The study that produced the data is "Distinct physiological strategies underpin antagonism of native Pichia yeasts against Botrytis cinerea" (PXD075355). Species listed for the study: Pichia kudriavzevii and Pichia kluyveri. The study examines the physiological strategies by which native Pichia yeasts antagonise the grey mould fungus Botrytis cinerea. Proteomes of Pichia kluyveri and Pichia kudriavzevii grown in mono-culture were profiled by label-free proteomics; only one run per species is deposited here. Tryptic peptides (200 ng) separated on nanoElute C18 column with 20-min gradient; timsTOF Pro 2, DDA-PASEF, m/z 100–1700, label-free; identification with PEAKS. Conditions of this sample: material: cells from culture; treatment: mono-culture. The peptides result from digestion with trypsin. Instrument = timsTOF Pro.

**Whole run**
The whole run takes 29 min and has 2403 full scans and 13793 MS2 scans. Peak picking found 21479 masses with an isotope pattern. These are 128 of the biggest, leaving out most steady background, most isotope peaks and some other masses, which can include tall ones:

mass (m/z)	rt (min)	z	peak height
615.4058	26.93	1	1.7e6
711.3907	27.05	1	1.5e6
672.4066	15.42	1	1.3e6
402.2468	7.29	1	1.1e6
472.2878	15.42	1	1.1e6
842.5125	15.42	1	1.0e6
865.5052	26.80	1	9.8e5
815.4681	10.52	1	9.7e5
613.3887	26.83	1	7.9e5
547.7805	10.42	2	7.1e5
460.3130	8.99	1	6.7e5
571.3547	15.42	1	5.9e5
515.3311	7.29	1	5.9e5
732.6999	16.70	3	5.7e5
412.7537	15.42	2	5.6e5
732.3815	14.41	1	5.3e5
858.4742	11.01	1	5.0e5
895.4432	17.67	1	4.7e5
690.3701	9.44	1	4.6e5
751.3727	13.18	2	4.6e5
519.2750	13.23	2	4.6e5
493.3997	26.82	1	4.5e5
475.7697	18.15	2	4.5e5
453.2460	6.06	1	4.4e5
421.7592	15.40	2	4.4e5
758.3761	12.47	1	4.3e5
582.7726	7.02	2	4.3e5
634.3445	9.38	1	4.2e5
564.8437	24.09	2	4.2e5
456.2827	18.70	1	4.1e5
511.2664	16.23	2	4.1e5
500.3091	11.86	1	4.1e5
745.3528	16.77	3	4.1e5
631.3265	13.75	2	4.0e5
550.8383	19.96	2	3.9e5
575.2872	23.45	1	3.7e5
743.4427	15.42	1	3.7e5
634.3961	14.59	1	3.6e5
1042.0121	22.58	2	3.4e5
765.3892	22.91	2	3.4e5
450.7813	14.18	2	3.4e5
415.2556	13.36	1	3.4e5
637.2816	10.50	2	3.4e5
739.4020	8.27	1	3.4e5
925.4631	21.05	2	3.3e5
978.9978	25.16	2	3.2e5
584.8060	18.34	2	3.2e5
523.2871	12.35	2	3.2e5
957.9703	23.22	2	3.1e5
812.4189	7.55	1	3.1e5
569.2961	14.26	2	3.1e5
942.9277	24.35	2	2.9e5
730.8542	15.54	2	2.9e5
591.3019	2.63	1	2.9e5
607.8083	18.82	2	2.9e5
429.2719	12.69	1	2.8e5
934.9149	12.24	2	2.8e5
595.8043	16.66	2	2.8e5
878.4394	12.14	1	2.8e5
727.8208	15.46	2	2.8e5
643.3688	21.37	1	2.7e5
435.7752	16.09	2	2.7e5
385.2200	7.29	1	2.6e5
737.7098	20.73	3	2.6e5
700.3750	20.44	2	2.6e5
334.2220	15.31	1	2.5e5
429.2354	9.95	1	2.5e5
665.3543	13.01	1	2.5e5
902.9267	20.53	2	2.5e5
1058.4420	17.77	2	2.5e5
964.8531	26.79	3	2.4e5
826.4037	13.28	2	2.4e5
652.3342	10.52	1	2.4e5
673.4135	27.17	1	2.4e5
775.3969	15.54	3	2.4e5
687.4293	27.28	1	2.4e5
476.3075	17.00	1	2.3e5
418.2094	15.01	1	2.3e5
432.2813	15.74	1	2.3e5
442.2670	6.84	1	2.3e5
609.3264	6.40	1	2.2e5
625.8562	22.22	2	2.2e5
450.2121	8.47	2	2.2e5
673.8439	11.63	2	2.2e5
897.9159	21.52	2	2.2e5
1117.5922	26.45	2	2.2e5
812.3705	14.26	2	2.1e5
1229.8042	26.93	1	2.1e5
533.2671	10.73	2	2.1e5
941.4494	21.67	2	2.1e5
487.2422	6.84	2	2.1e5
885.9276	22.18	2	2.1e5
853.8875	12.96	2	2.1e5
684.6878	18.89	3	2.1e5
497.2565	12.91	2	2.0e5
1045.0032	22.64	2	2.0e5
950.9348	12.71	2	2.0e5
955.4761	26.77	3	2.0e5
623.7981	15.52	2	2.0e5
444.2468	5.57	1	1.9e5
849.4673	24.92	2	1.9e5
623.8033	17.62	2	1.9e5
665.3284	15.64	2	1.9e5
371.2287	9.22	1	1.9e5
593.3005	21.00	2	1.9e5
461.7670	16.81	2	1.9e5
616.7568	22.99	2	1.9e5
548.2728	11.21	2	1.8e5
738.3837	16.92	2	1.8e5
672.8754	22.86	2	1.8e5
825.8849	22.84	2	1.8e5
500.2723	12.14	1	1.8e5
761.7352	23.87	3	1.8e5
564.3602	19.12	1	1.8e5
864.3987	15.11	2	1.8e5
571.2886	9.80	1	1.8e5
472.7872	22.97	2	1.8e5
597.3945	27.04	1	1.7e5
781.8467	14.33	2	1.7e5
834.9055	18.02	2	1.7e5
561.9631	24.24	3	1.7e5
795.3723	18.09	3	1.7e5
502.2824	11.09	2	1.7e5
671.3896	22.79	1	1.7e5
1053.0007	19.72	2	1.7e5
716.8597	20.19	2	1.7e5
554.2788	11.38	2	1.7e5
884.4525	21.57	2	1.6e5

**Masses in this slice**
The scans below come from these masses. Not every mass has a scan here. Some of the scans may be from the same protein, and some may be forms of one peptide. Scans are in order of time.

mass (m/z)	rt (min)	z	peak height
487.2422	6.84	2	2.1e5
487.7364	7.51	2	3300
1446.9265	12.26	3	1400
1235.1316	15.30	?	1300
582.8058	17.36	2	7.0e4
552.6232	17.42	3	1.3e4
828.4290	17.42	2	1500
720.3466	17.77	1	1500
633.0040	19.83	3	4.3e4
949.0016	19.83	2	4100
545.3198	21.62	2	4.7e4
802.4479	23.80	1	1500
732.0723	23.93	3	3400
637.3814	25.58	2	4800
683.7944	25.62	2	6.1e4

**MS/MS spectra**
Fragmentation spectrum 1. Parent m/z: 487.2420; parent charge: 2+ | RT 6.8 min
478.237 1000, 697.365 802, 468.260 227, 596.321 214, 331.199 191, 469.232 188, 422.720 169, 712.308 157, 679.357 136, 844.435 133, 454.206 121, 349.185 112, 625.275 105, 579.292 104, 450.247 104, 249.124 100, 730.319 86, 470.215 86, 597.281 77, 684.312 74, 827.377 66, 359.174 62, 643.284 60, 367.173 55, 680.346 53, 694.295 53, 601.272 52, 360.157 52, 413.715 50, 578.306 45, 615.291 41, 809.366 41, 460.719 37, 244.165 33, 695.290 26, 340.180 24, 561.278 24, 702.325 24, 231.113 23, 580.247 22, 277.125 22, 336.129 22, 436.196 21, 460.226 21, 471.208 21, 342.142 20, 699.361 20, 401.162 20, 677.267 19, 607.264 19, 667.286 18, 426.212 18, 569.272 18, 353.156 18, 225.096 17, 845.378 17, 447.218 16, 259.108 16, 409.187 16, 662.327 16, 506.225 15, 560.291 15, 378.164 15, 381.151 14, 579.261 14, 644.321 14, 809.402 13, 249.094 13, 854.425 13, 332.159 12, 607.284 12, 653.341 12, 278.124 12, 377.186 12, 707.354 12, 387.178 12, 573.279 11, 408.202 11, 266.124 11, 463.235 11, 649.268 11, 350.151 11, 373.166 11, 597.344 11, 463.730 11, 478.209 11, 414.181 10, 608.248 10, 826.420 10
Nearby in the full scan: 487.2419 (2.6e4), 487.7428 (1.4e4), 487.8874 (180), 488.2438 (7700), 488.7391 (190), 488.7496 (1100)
Proposed peptide: EFTQHSPK
Est. probability: 99%
Other contenders: none in contention
From: Purine nucleoside permease (BOH78_0094, A0A099P6B4)
Peak identities:
m/z 244.165: y2+
m/z 249.124: a2+
m/z 259.108: b2-H2O+
m/z 266.124: int. QH
m/z 331.199: y3+
m/z 340.180: y6-H2O++
m/z 349.185: y6++
m/z 353.156: int. QHS
m/z 360.157: b3-H2O+
m/z 367.173: int. TQH
m/z 378.164: b3+
m/z 413.715: y7-H2O++
m/z 414.181: b7++
m/z 422.720: y7++
m/z 450.247: y4-H2O+
m/z 454.206: int. TQHS
m/z 468.260: y4+
m/z 478.237: precursor-H2O++
m/z 506.225: b4+
m/z 578.306: y5-H2O+
m/z 579.292: y5-NH3+
m/z 596.321: y5+
m/z 615.291: a5+
m/z 625.275: b5-H2O+
m/z 643.284: b5+
m/z 679.357: y6-H2O+
m/z 680.346: y6-NH3+
m/z 697.365: y6+
m/z 702.325: a6+
m/z 712.308: b6-H2O+
m/z 730.319: b6+
m/z 809.366: b7-H2O+
m/z 826.420: y7-H2O+
m/z 827.377: b7+
m/z 844.435: y7+

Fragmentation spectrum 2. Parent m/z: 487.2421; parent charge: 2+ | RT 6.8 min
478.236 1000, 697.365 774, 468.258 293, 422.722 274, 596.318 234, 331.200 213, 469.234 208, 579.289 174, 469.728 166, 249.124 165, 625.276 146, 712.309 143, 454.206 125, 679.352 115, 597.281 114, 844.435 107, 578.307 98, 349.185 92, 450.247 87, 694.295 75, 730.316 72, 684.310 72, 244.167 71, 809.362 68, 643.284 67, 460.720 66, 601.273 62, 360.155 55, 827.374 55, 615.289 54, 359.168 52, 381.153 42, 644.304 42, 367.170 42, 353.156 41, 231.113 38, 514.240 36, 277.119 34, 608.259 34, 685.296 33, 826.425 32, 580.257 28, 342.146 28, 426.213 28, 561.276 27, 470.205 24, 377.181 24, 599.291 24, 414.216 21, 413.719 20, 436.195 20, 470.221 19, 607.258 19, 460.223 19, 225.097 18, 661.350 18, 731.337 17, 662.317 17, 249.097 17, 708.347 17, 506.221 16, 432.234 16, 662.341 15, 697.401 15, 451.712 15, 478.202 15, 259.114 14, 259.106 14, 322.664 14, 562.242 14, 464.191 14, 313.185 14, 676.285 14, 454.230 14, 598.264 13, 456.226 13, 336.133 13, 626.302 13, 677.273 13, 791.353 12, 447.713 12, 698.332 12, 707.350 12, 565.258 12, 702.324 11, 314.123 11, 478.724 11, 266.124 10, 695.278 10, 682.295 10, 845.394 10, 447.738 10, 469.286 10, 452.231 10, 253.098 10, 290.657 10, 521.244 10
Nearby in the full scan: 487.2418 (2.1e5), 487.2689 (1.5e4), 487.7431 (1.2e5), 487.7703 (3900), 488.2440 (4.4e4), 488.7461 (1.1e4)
Same precursor as scan 1 and at about the same time. The peaks in common include scan 1's y2+, y3+, y4+, y5+, y6+, y6++, y7+ and y7++.
Proposed peptide: EFTQHSPK
Est. probability: 99%
Other contenders: none in contention
From: Purine nucleoside permease (BOH78_0094, A0A099P6B4)
Peak identities:
m/z 225.097: int. HS
m/z 244.167: y2+
m/z 249.124: a2+
m/z 259.106: b2-H2O+
m/z 266.124: int. QH
m/z 277.119: b2+
m/z 313.185: y3-H2O+
m/z 331.200: y3+
m/z 349.185: y6++
m/z 353.156: int. QHS
m/z 360.155: b3-H2O+
m/z 377.181: int. FTQ
m/z 413.719: y7-H2O++
m/z 422.722: y7++
m/z 450.247: y4-H2O+
m/z 454.206: int. TQHS
m/z 468.258: y4+
m/z 478.236: precursor-H2O++
m/z 478.724: precursor-NH3++
m/z 506.221: b4+
m/z 514.240: int. FTQH
m/z 578.307: y5-H2O+
m/z 579.289: y5-NH3+
m/z 596.318: y5+
m/z 615.289: a5+
m/z 625.276: b5-H2O+
m/z 643.284: b5+
m/z 679.352: y6-H2O+
m/z 697.365: y6+
m/z 702.324: a6+
m/z 712.309: b6-H2O+
m/z 730.316: b6+
m/z 809.362: b7-H2O+
m/z 826.425: y7-H2O+
m/z 827.374: b7+
m/z 844.435: y7+

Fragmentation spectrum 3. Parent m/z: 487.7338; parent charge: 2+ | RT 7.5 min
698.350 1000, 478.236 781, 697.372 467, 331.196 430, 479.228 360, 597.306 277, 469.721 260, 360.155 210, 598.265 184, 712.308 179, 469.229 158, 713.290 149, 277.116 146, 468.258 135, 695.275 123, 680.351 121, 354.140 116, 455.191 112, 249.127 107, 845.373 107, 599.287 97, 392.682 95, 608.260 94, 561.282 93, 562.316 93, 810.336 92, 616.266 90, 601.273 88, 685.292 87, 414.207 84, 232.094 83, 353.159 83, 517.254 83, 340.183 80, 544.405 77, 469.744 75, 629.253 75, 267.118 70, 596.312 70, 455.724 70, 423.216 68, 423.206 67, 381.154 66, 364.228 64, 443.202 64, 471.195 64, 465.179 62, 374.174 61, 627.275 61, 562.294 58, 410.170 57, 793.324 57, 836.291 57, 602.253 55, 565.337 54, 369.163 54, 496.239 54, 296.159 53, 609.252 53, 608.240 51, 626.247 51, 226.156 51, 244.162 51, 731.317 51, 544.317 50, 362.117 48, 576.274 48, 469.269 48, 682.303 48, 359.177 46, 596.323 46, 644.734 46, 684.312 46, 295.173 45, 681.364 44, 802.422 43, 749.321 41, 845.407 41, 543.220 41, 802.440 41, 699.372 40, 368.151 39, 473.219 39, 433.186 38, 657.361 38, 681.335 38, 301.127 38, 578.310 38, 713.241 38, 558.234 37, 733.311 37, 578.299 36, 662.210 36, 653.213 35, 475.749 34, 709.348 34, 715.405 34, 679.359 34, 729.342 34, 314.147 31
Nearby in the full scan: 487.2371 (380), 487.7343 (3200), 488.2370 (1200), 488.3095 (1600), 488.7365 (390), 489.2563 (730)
Against scan 2, the neutral mass is about 0.98 Da heavier. The peaks in common include scan 2's b2+, y2+, y3+ and y4+. Shifted by that mass, divided by the ion's charge: scan 2's y5+ to 597.306, y6+ to 698.350, y7+ to 845.407, y7++ to 423.216.
Proposed peptide: EFTQ(deam)HSPK
Est. probability: 99%
Other contenders: none in contention
From: Purine nucleoside permease (BOH78_0094, A0A099P6B4)
Peak identities:
m/z 226.156: y2-H2O+
m/z 244.162: y2+
m/z 249.127: a2+
m/z 277.116: b2+
m/z 331.196: y3+
m/z 354.140: int. Q(deam)HS
m/z 360.155: b3-H2O+
m/z 414.207: y7-H2O++
m/z 423.216: y7++
m/z 455.191: int. TQ(deam)HS
m/z 468.258: y4+
m/z 479.228: precursor-NH3++
m/z 597.306: y5+
m/z 626.247: b5-H2O+
m/z 698.350: y6+
m/z 713.290: b6-H2O+
m/z 810.336: b7-H2O+
m/z 845.407: y7+

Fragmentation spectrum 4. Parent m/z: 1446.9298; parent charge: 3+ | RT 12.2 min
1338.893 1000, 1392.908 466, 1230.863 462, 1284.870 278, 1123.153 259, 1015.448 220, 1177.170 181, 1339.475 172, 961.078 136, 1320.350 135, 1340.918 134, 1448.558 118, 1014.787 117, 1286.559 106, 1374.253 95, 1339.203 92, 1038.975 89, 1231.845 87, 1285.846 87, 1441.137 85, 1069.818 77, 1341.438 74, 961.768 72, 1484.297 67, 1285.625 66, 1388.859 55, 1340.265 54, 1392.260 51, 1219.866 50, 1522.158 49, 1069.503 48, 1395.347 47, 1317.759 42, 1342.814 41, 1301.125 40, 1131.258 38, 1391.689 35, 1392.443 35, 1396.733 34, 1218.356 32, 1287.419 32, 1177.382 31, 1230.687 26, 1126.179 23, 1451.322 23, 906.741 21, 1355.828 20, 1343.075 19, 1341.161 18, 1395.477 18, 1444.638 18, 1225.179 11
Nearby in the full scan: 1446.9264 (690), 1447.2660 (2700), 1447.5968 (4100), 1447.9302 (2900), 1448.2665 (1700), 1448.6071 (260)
Proposed peptide: unknown

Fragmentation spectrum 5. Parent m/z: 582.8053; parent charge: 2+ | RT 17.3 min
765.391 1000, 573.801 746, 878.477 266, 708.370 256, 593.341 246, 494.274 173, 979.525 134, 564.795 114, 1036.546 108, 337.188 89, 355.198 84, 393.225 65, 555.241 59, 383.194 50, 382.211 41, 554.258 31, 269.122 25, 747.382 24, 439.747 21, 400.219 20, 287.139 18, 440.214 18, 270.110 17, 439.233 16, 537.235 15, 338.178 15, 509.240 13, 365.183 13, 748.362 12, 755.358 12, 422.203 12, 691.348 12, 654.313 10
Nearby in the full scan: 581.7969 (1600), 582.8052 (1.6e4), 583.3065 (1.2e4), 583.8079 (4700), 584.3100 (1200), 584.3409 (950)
Proposed peptide: QGTIGDVTFAR
Est. probability: 99%
Other contenders: none in contention
From: Purine nucleoside permease (BOH78_0094, A0A099P6B4)
Peak identities:
m/z 269.122: b3-H2O+
m/z 270.110: b3-NH3+
m/z 287.139: b3+
m/z 382.211: b4-H2O+
m/z 393.225: y3+
m/z 400.219: b4+
m/z 439.233: b5-H2O+
m/z 440.214: b5-NH3+
m/z 494.274: y4+
m/z 554.258: b6-H2O+
m/z 555.241: b6-NH3+
m/z 573.801: precursor-H2O++
m/z 593.341: y5+
m/z 654.313: b7-NH3+
m/z 691.348: y6-NH3+
m/z 708.370: y6+
m/z 747.382: y7-H2O+
m/z 748.362: y7-NH3+
m/z 755.358: b8-NH3+
m/z 765.391: y7+
m/z 878.477: y8+
m/z 979.525: y9+
m/z 1036.546: y10+

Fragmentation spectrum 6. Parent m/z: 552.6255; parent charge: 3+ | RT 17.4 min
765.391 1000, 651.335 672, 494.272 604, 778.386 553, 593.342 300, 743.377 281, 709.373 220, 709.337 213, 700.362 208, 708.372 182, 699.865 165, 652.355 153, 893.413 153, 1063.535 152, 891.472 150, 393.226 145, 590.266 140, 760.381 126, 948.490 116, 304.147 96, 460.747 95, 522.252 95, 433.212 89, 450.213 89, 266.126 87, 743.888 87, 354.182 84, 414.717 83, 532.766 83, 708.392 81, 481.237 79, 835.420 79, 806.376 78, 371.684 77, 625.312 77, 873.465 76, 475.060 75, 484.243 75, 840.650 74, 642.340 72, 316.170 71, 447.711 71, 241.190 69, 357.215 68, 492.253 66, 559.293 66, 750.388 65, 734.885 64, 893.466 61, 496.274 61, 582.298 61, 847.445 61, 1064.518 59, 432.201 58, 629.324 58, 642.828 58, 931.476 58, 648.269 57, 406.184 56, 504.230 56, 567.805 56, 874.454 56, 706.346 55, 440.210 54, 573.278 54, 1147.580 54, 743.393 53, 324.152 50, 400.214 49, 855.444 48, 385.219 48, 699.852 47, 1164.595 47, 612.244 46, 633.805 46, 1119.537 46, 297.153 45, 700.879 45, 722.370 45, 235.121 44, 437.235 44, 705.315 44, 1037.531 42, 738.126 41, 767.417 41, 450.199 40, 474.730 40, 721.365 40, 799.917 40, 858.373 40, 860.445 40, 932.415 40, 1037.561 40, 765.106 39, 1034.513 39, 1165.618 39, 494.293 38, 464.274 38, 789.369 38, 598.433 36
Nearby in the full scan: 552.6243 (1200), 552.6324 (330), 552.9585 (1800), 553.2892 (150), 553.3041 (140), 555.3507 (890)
Relative to scan 5, the neutral mass is about 491.26 Da heavier. Shared peaks include that scan's y3+, y4+, y5+, y6+ and y7+. Shifted by that mass: that scan's b3+ to 778.386 (b8+ here), b4+ to 891.472 (b9+ here).
Proposed peptide: GISPHQGTIGDVTFAR
Est. probability: 99%
Other contenders: none in contention
From: Purine nucleoside permease (BOH78_0094, A0A099P6B4)
Peak identities:
m/z 235.121: int. PH
m/z 266.126: int. HQ
m/z 393.226: y3+
m/z 437.235: b9-H2O++
m/z 450.213: int. SPHQ
m/z 492.253: b5+
m/z 494.272: y4+
m/z 573.278: b12-NH3++
m/z 593.342: y5+
m/z 642.828: y12-NH3++
m/z 651.335: y12++
m/z 699.865: y13++
m/z 700.362: y13++ M+1
m/z 708.372: y6+
m/z 743.377: y14++
m/z 750.388: a8+
m/z 760.381: b8-H2O+
m/z 765.391: y7+
m/z 778.386: b8+
m/z 799.917: y15++
m/z 873.465: b9-H2O+
m/z 874.454: b9-NH3+
m/z 891.472: b9+
m/z 931.476: b10-NH3+
m/z 948.490: b10+
m/z 1147.580: y11-NH3+
m/z 1164.595: y11+

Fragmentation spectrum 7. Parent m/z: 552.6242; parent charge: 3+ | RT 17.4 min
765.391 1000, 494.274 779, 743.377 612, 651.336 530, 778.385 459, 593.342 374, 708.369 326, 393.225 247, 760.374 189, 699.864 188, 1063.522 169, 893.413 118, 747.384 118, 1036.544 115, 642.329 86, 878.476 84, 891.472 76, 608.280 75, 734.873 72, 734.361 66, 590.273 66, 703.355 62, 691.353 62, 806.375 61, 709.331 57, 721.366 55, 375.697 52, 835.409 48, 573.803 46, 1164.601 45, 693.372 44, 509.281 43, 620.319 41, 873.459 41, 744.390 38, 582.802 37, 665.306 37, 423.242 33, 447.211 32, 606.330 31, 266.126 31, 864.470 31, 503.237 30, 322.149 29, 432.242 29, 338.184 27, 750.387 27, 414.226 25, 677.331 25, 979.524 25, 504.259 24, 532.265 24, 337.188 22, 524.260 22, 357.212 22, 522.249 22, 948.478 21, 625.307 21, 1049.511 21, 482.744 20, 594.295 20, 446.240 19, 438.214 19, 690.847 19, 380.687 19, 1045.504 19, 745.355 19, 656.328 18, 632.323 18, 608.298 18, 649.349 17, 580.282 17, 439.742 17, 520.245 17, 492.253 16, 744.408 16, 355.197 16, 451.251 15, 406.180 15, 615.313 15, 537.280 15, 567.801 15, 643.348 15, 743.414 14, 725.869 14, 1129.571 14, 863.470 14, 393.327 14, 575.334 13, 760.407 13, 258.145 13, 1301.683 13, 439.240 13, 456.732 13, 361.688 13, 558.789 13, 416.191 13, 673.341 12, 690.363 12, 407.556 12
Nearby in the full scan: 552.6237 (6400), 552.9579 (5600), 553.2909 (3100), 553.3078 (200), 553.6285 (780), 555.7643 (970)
Same precursor as scan 6 and at about the same time. Shared peaks include that scan's y4+, y5+, y6+, y7+, y11+, y12++, y13++ and y14++.
Proposed peptide: GISPHQGTIGDVTFAR
Est. probability: 99%
Other contenders: none in contention
From: Purine nucleoside permease (BOH78_0094, A0A099P6B4)
Peak identities:
m/z 258.145: b3+
m/z 266.126: int. HQ
m/z 322.149: int. SPH
m/z 337.188: b4-H2O+
m/z 355.197: b4+
m/z 380.687: b8-H2O++
m/z 393.225: y3+
m/z 439.742: y8++
m/z 446.240: b9++
m/z 492.253: b5+
m/z 494.274: y4+
m/z 532.265: b11++
m/z 573.803: y11-H2O++
m/z 575.334: y5-H2O+
m/z 582.802: y11++
m/z 593.342: y5+
m/z 620.319: b6+
m/z 632.323: b13++
m/z 642.329: y12-H2O++
m/z 651.336: y12++
m/z 677.331: b7+
m/z 690.363: y6-H2O+
m/z 699.864: y13++
m/z 708.369: y6+
m/z 743.377: y14++
m/z 747.384: y7-H2O+
m/z 750.387: a8+
m/z 760.374: b8-H2O+
m/z 765.391: y7+
m/z 778.385: b8+
m/z 863.470: a9+
m/z 873.459: b9-H2O+
m/z 878.476: y8+
m/z 891.472: b9+
m/z 979.524: y9+
m/z 1036.544: y10+
m/z 1045.504: b11-H2O+
m/z 1063.522: b11+
m/z 1164.601: y11+

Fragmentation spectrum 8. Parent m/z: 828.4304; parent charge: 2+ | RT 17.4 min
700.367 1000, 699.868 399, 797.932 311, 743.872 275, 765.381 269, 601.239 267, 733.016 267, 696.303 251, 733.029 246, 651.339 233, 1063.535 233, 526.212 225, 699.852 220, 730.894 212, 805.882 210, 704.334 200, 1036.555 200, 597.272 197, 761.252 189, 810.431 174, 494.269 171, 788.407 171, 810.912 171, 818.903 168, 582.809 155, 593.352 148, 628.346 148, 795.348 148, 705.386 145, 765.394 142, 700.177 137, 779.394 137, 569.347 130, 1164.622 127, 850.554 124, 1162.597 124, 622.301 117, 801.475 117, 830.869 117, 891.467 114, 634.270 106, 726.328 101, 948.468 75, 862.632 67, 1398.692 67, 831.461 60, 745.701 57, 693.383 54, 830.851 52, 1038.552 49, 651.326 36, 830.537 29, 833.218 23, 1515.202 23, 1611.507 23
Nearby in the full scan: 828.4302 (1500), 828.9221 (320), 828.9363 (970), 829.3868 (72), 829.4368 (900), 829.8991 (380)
Same neutral mass as scan 7, at another charge and at about the same time. The peaks in common include that scan's y4+, y5+, y7+, y10+, y11+, y11++, y12++ and y13++.
Proposed peptide: GISPHQGTIGDVTFAR
Est. probability: 90%
Other contenders: none in contention
From: Purine nucleoside permease (BOH78_0094, A0A099P6B4)
Peak identities:
m/z 494.269: y4+
m/z 582.809: y11++
m/z 593.352: y5+
m/z 651.339: y12++
m/z 699.852: y13++
m/z 765.394: y7+
m/z 891.467: b9+
m/z 1036.555: y10+
m/z 1063.535: b11+
m/z 1162.597: b12+
m/z 1164.622: y11+
m/z 1398.692: y13+

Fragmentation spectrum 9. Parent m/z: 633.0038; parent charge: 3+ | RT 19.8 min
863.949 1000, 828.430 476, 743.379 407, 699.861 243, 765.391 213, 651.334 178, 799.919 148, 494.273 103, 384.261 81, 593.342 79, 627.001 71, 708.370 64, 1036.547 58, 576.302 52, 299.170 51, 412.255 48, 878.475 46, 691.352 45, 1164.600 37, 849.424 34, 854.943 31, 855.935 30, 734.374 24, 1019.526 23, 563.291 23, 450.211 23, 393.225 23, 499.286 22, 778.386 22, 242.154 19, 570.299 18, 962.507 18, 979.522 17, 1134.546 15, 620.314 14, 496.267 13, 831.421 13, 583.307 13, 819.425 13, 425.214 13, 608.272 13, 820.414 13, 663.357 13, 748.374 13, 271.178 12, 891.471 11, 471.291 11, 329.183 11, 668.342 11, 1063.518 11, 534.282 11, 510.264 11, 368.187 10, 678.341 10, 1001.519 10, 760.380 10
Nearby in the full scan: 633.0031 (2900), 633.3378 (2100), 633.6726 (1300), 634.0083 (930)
Compared with scan 6, this peptide measures about 241.13 Da heavier. Recurring here: scan 6's y5+, y6+, y7+, y11+, y12++, y13++, y14++ and y15++. Moved by the same mass: that scan's b8+ to 1019.526 (b11+ here).
Proposed peptide: GIAGISPHQGTIGDVTFAR
Est. probability: 99%
Other contenders: none in contention
From: Purine nucleoside permease (BOH78_0094, A0A099P6B4)
Peak identities:
m/z 271.178: a4+
m/z 299.170: b4+
m/z 329.183: int. AGIS
m/z 384.261: a5+
m/z 393.225: y3+
m/z 412.255: b5+
m/z 450.211: int. SPHQ
m/z 471.291: a6+
m/z 494.273: y4+
m/z 499.286: b6+
m/z 510.264: b11++
m/z 576.302: y17+++
m/z 593.342: y5+
m/z 627.001: precursor-H2O+++
m/z 651.334: y12++
m/z 699.861: y13++
m/z 708.370: y6+
m/z 734.374: y14-H2O++
m/z 743.379: y14++
m/z 765.391: y7+
m/z 799.919: y15++
m/z 819.425: y16-H2O++
m/z 828.430: y16++
m/z 854.943: y17-H2O++
m/z 863.949: y17++
m/z 878.475: y8+
m/z 979.522: y9+
m/z 1001.519: b11-H2O+
m/z 1019.526: b11+
m/z 1036.547: y10+
m/z 1164.600: y11+

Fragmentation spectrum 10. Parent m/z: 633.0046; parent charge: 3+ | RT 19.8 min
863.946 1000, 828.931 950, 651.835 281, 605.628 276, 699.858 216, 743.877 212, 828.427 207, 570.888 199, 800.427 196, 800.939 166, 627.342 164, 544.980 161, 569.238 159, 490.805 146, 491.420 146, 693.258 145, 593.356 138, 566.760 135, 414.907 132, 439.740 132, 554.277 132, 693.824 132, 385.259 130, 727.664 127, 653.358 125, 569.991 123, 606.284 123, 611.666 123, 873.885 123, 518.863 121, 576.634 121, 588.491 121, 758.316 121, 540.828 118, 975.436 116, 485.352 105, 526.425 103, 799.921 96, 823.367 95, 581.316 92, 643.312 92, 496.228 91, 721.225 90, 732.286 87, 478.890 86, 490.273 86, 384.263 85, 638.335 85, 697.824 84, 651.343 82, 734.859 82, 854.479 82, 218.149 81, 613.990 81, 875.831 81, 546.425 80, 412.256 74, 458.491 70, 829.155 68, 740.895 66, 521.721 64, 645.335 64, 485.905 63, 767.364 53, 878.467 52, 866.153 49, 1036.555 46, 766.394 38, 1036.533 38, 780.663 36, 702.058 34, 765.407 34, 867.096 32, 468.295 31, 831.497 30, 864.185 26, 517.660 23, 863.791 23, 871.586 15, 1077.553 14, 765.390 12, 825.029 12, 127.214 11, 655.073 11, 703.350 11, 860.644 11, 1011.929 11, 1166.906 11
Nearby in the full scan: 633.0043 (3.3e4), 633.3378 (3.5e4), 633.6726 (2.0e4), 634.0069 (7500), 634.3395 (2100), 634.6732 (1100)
Same precursor as scan 9 and at about the same time. Shared peaks include that scan's y7+, y8+, y10+, y12++, y13++, y15++, y16++ and y17++.
Proposed peptide: GIAGISPHQGTIGDVTFAR
Est. probability: 99%
Other contenders: none in contention
From: Purine nucleoside permease (BOH78_0094, A0A099P6B4)
Peak identities:
m/z 384.263: a5+
m/z 412.256: b5+
m/z 439.740: y8++
m/z 613.990: y18+++
m/z 651.343: y12++
m/z 699.858: y13++
m/z 734.859: y14-NH3++
m/z 743.877: b16-H2O++
m/z 765.390: y7+
m/z 799.921: y15++
m/z 828.427: y16++
m/z 863.946: y17++
m/z 878.467: y8+
m/z 1036.533: y10+

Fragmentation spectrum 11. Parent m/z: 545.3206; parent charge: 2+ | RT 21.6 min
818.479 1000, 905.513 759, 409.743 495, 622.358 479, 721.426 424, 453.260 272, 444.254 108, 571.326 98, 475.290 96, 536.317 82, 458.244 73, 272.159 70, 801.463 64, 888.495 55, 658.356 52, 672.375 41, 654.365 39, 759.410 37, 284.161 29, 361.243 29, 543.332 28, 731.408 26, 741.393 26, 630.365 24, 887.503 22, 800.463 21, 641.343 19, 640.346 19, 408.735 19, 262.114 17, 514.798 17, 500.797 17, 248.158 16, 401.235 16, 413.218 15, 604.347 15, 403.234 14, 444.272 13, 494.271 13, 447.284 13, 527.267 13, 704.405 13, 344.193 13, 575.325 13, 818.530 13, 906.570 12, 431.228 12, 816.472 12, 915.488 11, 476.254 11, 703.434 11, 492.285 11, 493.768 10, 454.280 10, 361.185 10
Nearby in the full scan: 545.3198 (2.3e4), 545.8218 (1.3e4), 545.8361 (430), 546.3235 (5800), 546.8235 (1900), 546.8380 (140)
Proposed peptide: ALSPVFNLTK
Est. probability: 99%
Other contenders: none in contention
From: Purine nucleoside permease (BOH78_0094, A0A099P6B4)
Peak identities:
m/z 248.158: y2+
m/z 272.159: b3+
m/z 284.161: int. SPV
m/z 361.185: int. VFN
m/z 361.243: y3+
m/z 401.235: y7-NH3++
m/z 409.743: y7++
m/z 431.228: int. SPVF
m/z 444.254: y8-H2O++
m/z 453.260: y8++
m/z 458.244: int. PVFN
m/z 475.290: y4+
m/z 476.254: int. FNLT
m/z 500.797: y9-H2O++
m/z 536.317: precursor-H2O++
m/z 571.326: int. PVFNL
m/z 604.347: y5-H2O+
m/z 622.358: y5+
m/z 672.375: int. PVFNLT
m/z 704.405: y6-NH3+
m/z 721.426: y6+
m/z 800.463: y7-H2O+
m/z 801.463: y7-NH3+
m/z 818.479: y7+
m/z 887.503: y8-H2O+
m/z 888.495: y8-NH3+
m/z 905.513: y8+

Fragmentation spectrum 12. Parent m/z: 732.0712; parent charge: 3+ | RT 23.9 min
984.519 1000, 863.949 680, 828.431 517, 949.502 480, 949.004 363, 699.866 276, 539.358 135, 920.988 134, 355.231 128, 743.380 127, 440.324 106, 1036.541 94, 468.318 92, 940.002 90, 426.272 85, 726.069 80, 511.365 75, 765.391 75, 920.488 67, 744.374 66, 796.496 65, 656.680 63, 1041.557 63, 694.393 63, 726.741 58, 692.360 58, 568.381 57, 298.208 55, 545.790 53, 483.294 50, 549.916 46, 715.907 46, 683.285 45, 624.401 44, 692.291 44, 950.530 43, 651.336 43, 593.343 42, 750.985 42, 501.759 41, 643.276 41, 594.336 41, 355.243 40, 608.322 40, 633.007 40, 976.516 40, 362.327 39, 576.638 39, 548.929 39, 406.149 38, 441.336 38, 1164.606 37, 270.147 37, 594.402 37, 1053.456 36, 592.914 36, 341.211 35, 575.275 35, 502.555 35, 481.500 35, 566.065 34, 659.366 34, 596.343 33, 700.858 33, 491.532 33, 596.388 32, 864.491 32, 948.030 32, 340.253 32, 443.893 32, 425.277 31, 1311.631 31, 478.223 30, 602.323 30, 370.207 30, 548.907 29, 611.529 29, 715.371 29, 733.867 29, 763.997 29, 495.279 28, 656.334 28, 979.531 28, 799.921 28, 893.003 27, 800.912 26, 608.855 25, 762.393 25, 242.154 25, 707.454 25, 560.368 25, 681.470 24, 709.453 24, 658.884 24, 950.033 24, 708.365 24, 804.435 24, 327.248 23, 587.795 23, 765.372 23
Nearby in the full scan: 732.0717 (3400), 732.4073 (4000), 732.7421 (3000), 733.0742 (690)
Compared with scan 10, this peptide measures about 297.20 Da heavier. Recurring here: scan 10's y7+, y10+, y12++, y13++, y15++, y16++ and y17++. Shifted by that mass: that scan's b5+ to 709.453 (b8+ here).
Proposed peptide: LIAGIAGISPHQGTIGDVTFAR
Est. probability: 99%
Other contenders: none in contention
From: Purine nucleoside permease (BOH78_0094, A0A099P6B4)
Peak identities:
m/z 298.208: b3+
m/z 355.231: b4+
m/z 440.324: a5+
m/z 468.318: b5+
m/z 511.365: a6+
m/z 539.358: b6+
m/z 568.381: a7+
m/z 593.343: y5+
m/z 596.388: b7+
m/z 633.007: y19+++
m/z 651.336: y12++
m/z 656.680: y20+++
m/z 681.470: a8+
m/z 699.866: y13++
m/z 708.365: y6+
m/z 709.453: b8+
m/z 726.069: precursor-H2O+++
m/z 743.380: y14++
m/z 765.391: y7+
m/z 796.496: b9+
m/z 799.921: y15++
m/z 828.431: y16++
m/z 863.949: y17++
m/z 920.488: y18++
m/z 920.988: y18++ M+1
m/z 940.002: y19-H2O++
m/z 949.004: y19++
m/z 949.502: y19++ M+1
m/z 979.531: y9+
m/z 984.519: y20++
m/z 1036.541: y10+
m/z 1164.606: y11+

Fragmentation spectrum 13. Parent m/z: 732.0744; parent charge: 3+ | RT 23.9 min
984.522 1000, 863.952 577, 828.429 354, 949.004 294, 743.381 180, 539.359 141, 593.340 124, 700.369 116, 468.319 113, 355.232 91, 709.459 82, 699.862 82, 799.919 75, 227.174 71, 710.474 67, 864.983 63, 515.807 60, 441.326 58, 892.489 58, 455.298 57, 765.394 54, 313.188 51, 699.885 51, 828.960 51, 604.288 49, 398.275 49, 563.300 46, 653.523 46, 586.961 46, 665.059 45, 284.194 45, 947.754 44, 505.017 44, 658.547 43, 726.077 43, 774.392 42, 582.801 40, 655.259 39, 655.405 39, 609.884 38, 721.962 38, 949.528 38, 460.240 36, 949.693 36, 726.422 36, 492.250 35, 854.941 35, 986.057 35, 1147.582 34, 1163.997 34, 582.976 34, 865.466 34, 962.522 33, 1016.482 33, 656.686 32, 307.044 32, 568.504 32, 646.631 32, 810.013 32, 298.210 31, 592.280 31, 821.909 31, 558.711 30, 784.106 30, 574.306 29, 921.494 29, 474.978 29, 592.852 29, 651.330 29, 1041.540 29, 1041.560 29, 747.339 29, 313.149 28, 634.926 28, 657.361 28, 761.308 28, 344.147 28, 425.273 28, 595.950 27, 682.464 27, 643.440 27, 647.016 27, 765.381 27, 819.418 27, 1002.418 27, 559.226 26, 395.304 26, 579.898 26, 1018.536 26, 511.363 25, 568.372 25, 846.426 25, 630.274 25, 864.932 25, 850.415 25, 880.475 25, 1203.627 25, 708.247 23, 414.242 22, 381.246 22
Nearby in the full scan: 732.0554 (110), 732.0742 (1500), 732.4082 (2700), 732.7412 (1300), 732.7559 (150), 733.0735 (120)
The same precursor as scan 12 and at about the same time. Recurring here: scan 12's y13++, y14++, y15++, y16++, y17++, y19++, y20++ and y20+++.
Proposed peptide: LIAGIAGISPHQGTIGDVTFAR
Est. probability: 99%
Other contenders: none in contention
From: Purine nucleoside permease (BOH78_0094, A0A099P6B4)
Peak identities:
m/z 227.174: b2+
m/z 298.210: b3+
m/z 313.188: int. AGIA
m/z 355.232: b4+
m/z 468.319: b5+
m/z 511.363: a6+
m/z 515.807: b11++
m/z 539.359: b6+
m/z 582.801: y11++
m/z 593.340: y5+
m/z 651.330: y12++
m/z 656.686: y20+++
m/z 699.862: y13++
m/z 700.369: y13++ M+1
m/z 709.459: b8+
m/z 726.077: precursor-H2O+++
m/z 743.381: y14++
m/z 765.394: y7+
m/z 799.919: y15++
m/z 819.418: y16-H2O++
m/z 828.429: y16++
m/z 854.941: y17-H2O++
m/z 863.952: y17++
m/z 892.489: b19-H2O++
m/z 949.004: y19++
m/z 984.522: y20++
m/z 1018.536: y10-H2O+
m/z 1147.582: y11-NH3+

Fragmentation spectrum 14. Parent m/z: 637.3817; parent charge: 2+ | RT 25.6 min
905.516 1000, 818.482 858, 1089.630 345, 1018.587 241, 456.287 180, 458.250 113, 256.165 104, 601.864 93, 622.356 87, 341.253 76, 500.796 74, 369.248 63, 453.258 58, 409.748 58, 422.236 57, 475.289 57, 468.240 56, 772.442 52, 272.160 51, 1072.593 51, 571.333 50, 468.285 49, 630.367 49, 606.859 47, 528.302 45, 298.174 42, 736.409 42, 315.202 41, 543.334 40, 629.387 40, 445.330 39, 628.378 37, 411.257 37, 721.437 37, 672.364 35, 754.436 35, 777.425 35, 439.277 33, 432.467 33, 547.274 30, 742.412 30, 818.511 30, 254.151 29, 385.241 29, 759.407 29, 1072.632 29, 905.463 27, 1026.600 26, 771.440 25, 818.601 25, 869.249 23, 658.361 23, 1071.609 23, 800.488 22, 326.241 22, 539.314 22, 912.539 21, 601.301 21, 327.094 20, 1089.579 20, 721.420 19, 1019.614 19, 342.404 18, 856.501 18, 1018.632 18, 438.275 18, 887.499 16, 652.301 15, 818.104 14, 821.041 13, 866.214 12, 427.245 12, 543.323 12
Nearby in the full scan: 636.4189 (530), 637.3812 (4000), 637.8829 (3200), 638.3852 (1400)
Relative to scan 11, this peptide measures about 184.12 Da heavier. Shared peaks include scan 11's y4+, y5+, y6+, y7+, y7++, y8+ and y8++. Shifted by that mass: that scan's b3+ to 456.287 (b5+ here).
Proposed peptide: ALALSPVFNLTK
Est. probability: 99%
Other contenders: none in contention
From: Purine nucleoside permease (BOH78_0094, A0A099P6B4)
Peak identities:
m/z 254.151: int. ALS-H2O
m/z 256.165: b3+
m/z 272.160: int. ALS
m/z 298.174: int. LSP
m/z 341.253: a4+
m/z 369.248: b4+
m/z 409.748: y7++
m/z 438.275: b5-H2O+
m/z 453.258: y8++
m/z 456.287: b5+
m/z 475.289: y4+
m/z 500.796: y9-H2O++
m/z 601.864: y11++
m/z 622.356: y5+
m/z 628.378: precursor-H2O++
m/z 721.420: y6+
m/z 818.482: y7+
m/z 887.499: y8-H2O+
m/z 905.516: y8+
m/z 1018.587: y9+
m/z 1026.600: b10+
m/z 1071.609: y10-H2O+
m/z 1072.593: y10-NH3+
m/z 1089.630: y10+

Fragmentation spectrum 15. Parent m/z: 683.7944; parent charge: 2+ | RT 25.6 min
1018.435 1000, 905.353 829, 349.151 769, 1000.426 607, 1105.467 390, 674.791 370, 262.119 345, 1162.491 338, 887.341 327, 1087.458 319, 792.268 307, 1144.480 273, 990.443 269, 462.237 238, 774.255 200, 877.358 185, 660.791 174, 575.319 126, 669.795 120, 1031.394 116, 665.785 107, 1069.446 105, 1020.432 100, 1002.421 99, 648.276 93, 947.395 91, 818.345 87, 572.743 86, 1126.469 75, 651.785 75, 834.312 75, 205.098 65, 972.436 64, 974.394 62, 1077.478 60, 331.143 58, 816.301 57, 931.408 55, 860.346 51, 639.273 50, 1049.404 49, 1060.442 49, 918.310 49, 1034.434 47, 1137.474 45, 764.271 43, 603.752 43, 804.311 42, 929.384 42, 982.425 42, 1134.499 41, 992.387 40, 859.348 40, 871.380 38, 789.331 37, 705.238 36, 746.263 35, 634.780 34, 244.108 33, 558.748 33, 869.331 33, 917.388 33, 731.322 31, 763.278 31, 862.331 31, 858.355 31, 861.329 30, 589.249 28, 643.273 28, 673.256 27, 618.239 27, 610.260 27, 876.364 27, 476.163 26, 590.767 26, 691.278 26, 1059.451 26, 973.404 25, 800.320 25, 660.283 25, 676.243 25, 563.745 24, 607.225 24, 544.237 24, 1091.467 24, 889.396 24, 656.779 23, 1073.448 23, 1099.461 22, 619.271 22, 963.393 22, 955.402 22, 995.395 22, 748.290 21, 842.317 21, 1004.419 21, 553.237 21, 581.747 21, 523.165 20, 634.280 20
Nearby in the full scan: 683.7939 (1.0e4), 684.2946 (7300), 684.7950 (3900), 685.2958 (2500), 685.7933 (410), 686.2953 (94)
Proposed peptide: not identified

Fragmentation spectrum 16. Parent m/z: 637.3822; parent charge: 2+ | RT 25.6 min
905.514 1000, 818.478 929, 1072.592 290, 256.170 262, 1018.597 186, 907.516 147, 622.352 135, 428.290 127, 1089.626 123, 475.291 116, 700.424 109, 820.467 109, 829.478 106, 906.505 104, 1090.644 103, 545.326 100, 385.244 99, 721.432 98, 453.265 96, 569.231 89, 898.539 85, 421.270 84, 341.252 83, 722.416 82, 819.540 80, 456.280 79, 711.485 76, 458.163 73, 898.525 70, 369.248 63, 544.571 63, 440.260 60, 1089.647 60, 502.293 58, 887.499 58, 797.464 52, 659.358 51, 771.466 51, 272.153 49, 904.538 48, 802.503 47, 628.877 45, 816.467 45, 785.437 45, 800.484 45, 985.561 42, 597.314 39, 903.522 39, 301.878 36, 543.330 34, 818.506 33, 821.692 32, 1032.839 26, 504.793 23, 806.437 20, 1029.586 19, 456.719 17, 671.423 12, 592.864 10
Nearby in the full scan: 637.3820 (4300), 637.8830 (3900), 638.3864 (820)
Same precursor as scan 14 and at about the same time. The peaks in common include scan 14's y4+, y5+, y6+, y7+, y8+, y8++, y9+ and y10+.
Proposed peptide: ALALSPVFNLTK
Est. probability: 99%
Other contenders: none in contention
From: Purine nucleoside permease (BOH78_0094, A0A099P6B4)
Peak identities:
m/z 256.170: b3+
m/z 369.248: b4+
m/z 385.244: int. LALS
m/z 428.290: a5+
m/z 453.265: y8++
m/z 456.280: b5+
m/z 475.291: y4+
m/z 545.326: y10++
m/z 592.864: y11-H2O++
m/z 622.352: y5+
m/z 628.877: precursor-NH3++
m/z 721.432: y6+
m/z 818.478: y7+
m/z 887.499: y8-H2O+
m/z 905.514: y8+
m/z 1018.597: y9+
m/z 1072.592: y10-NH3+
m/z 1089.626: y10+

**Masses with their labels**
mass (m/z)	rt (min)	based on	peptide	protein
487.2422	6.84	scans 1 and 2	EFTQHSPK	Purine nucleoside permease (A0A099P6B4)
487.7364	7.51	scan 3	EFTQ(deam)HSPK	Purine nucleoside permease (A0A099P6B4)
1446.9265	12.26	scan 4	unassigned	-
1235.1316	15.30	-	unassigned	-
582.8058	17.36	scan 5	QGTIGDVTFAR	Purine nucleoside permease (A0A099P6B4)
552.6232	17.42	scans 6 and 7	GISPHQGTIGDVTFAR	Purine nucleoside permease (A0A099P6B4)
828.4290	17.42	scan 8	GISPHQGTIGDVTFAR	Purine nucleoside permease (A0A099P6B4)
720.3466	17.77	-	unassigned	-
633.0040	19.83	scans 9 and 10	GIAGISPHQGTIGDVTFAR	Purine nucleoside permease (A0A099P6B4)
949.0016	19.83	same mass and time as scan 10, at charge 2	GIAGISPHQGTIGDVTFAR	Purine nucleoside permease (A0A099P6B4)
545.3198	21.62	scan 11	ALSPVFNLTK	Purine nucleoside permease (A0A099P6B4)
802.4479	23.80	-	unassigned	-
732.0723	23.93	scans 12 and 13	LIAGIAGISPHQGTIGDVTFAR	Purine nucleoside permease (A0A099P6B4)
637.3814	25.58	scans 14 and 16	ALALSPVFNLTK	Purine nucleoside permease (A0A099P6B4)
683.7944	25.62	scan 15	unassigned	-

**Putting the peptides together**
- Scans 1, 2, 3, 5, 6, 7, 8, 9, 10, 11, 12, 13, 14 and 16: 7 peptides of Purine nucleoside permease (BOH78_0094, A0A099P6B4). These scans cover residues 63-70, 132-143 and 147-168 of its 411 residues.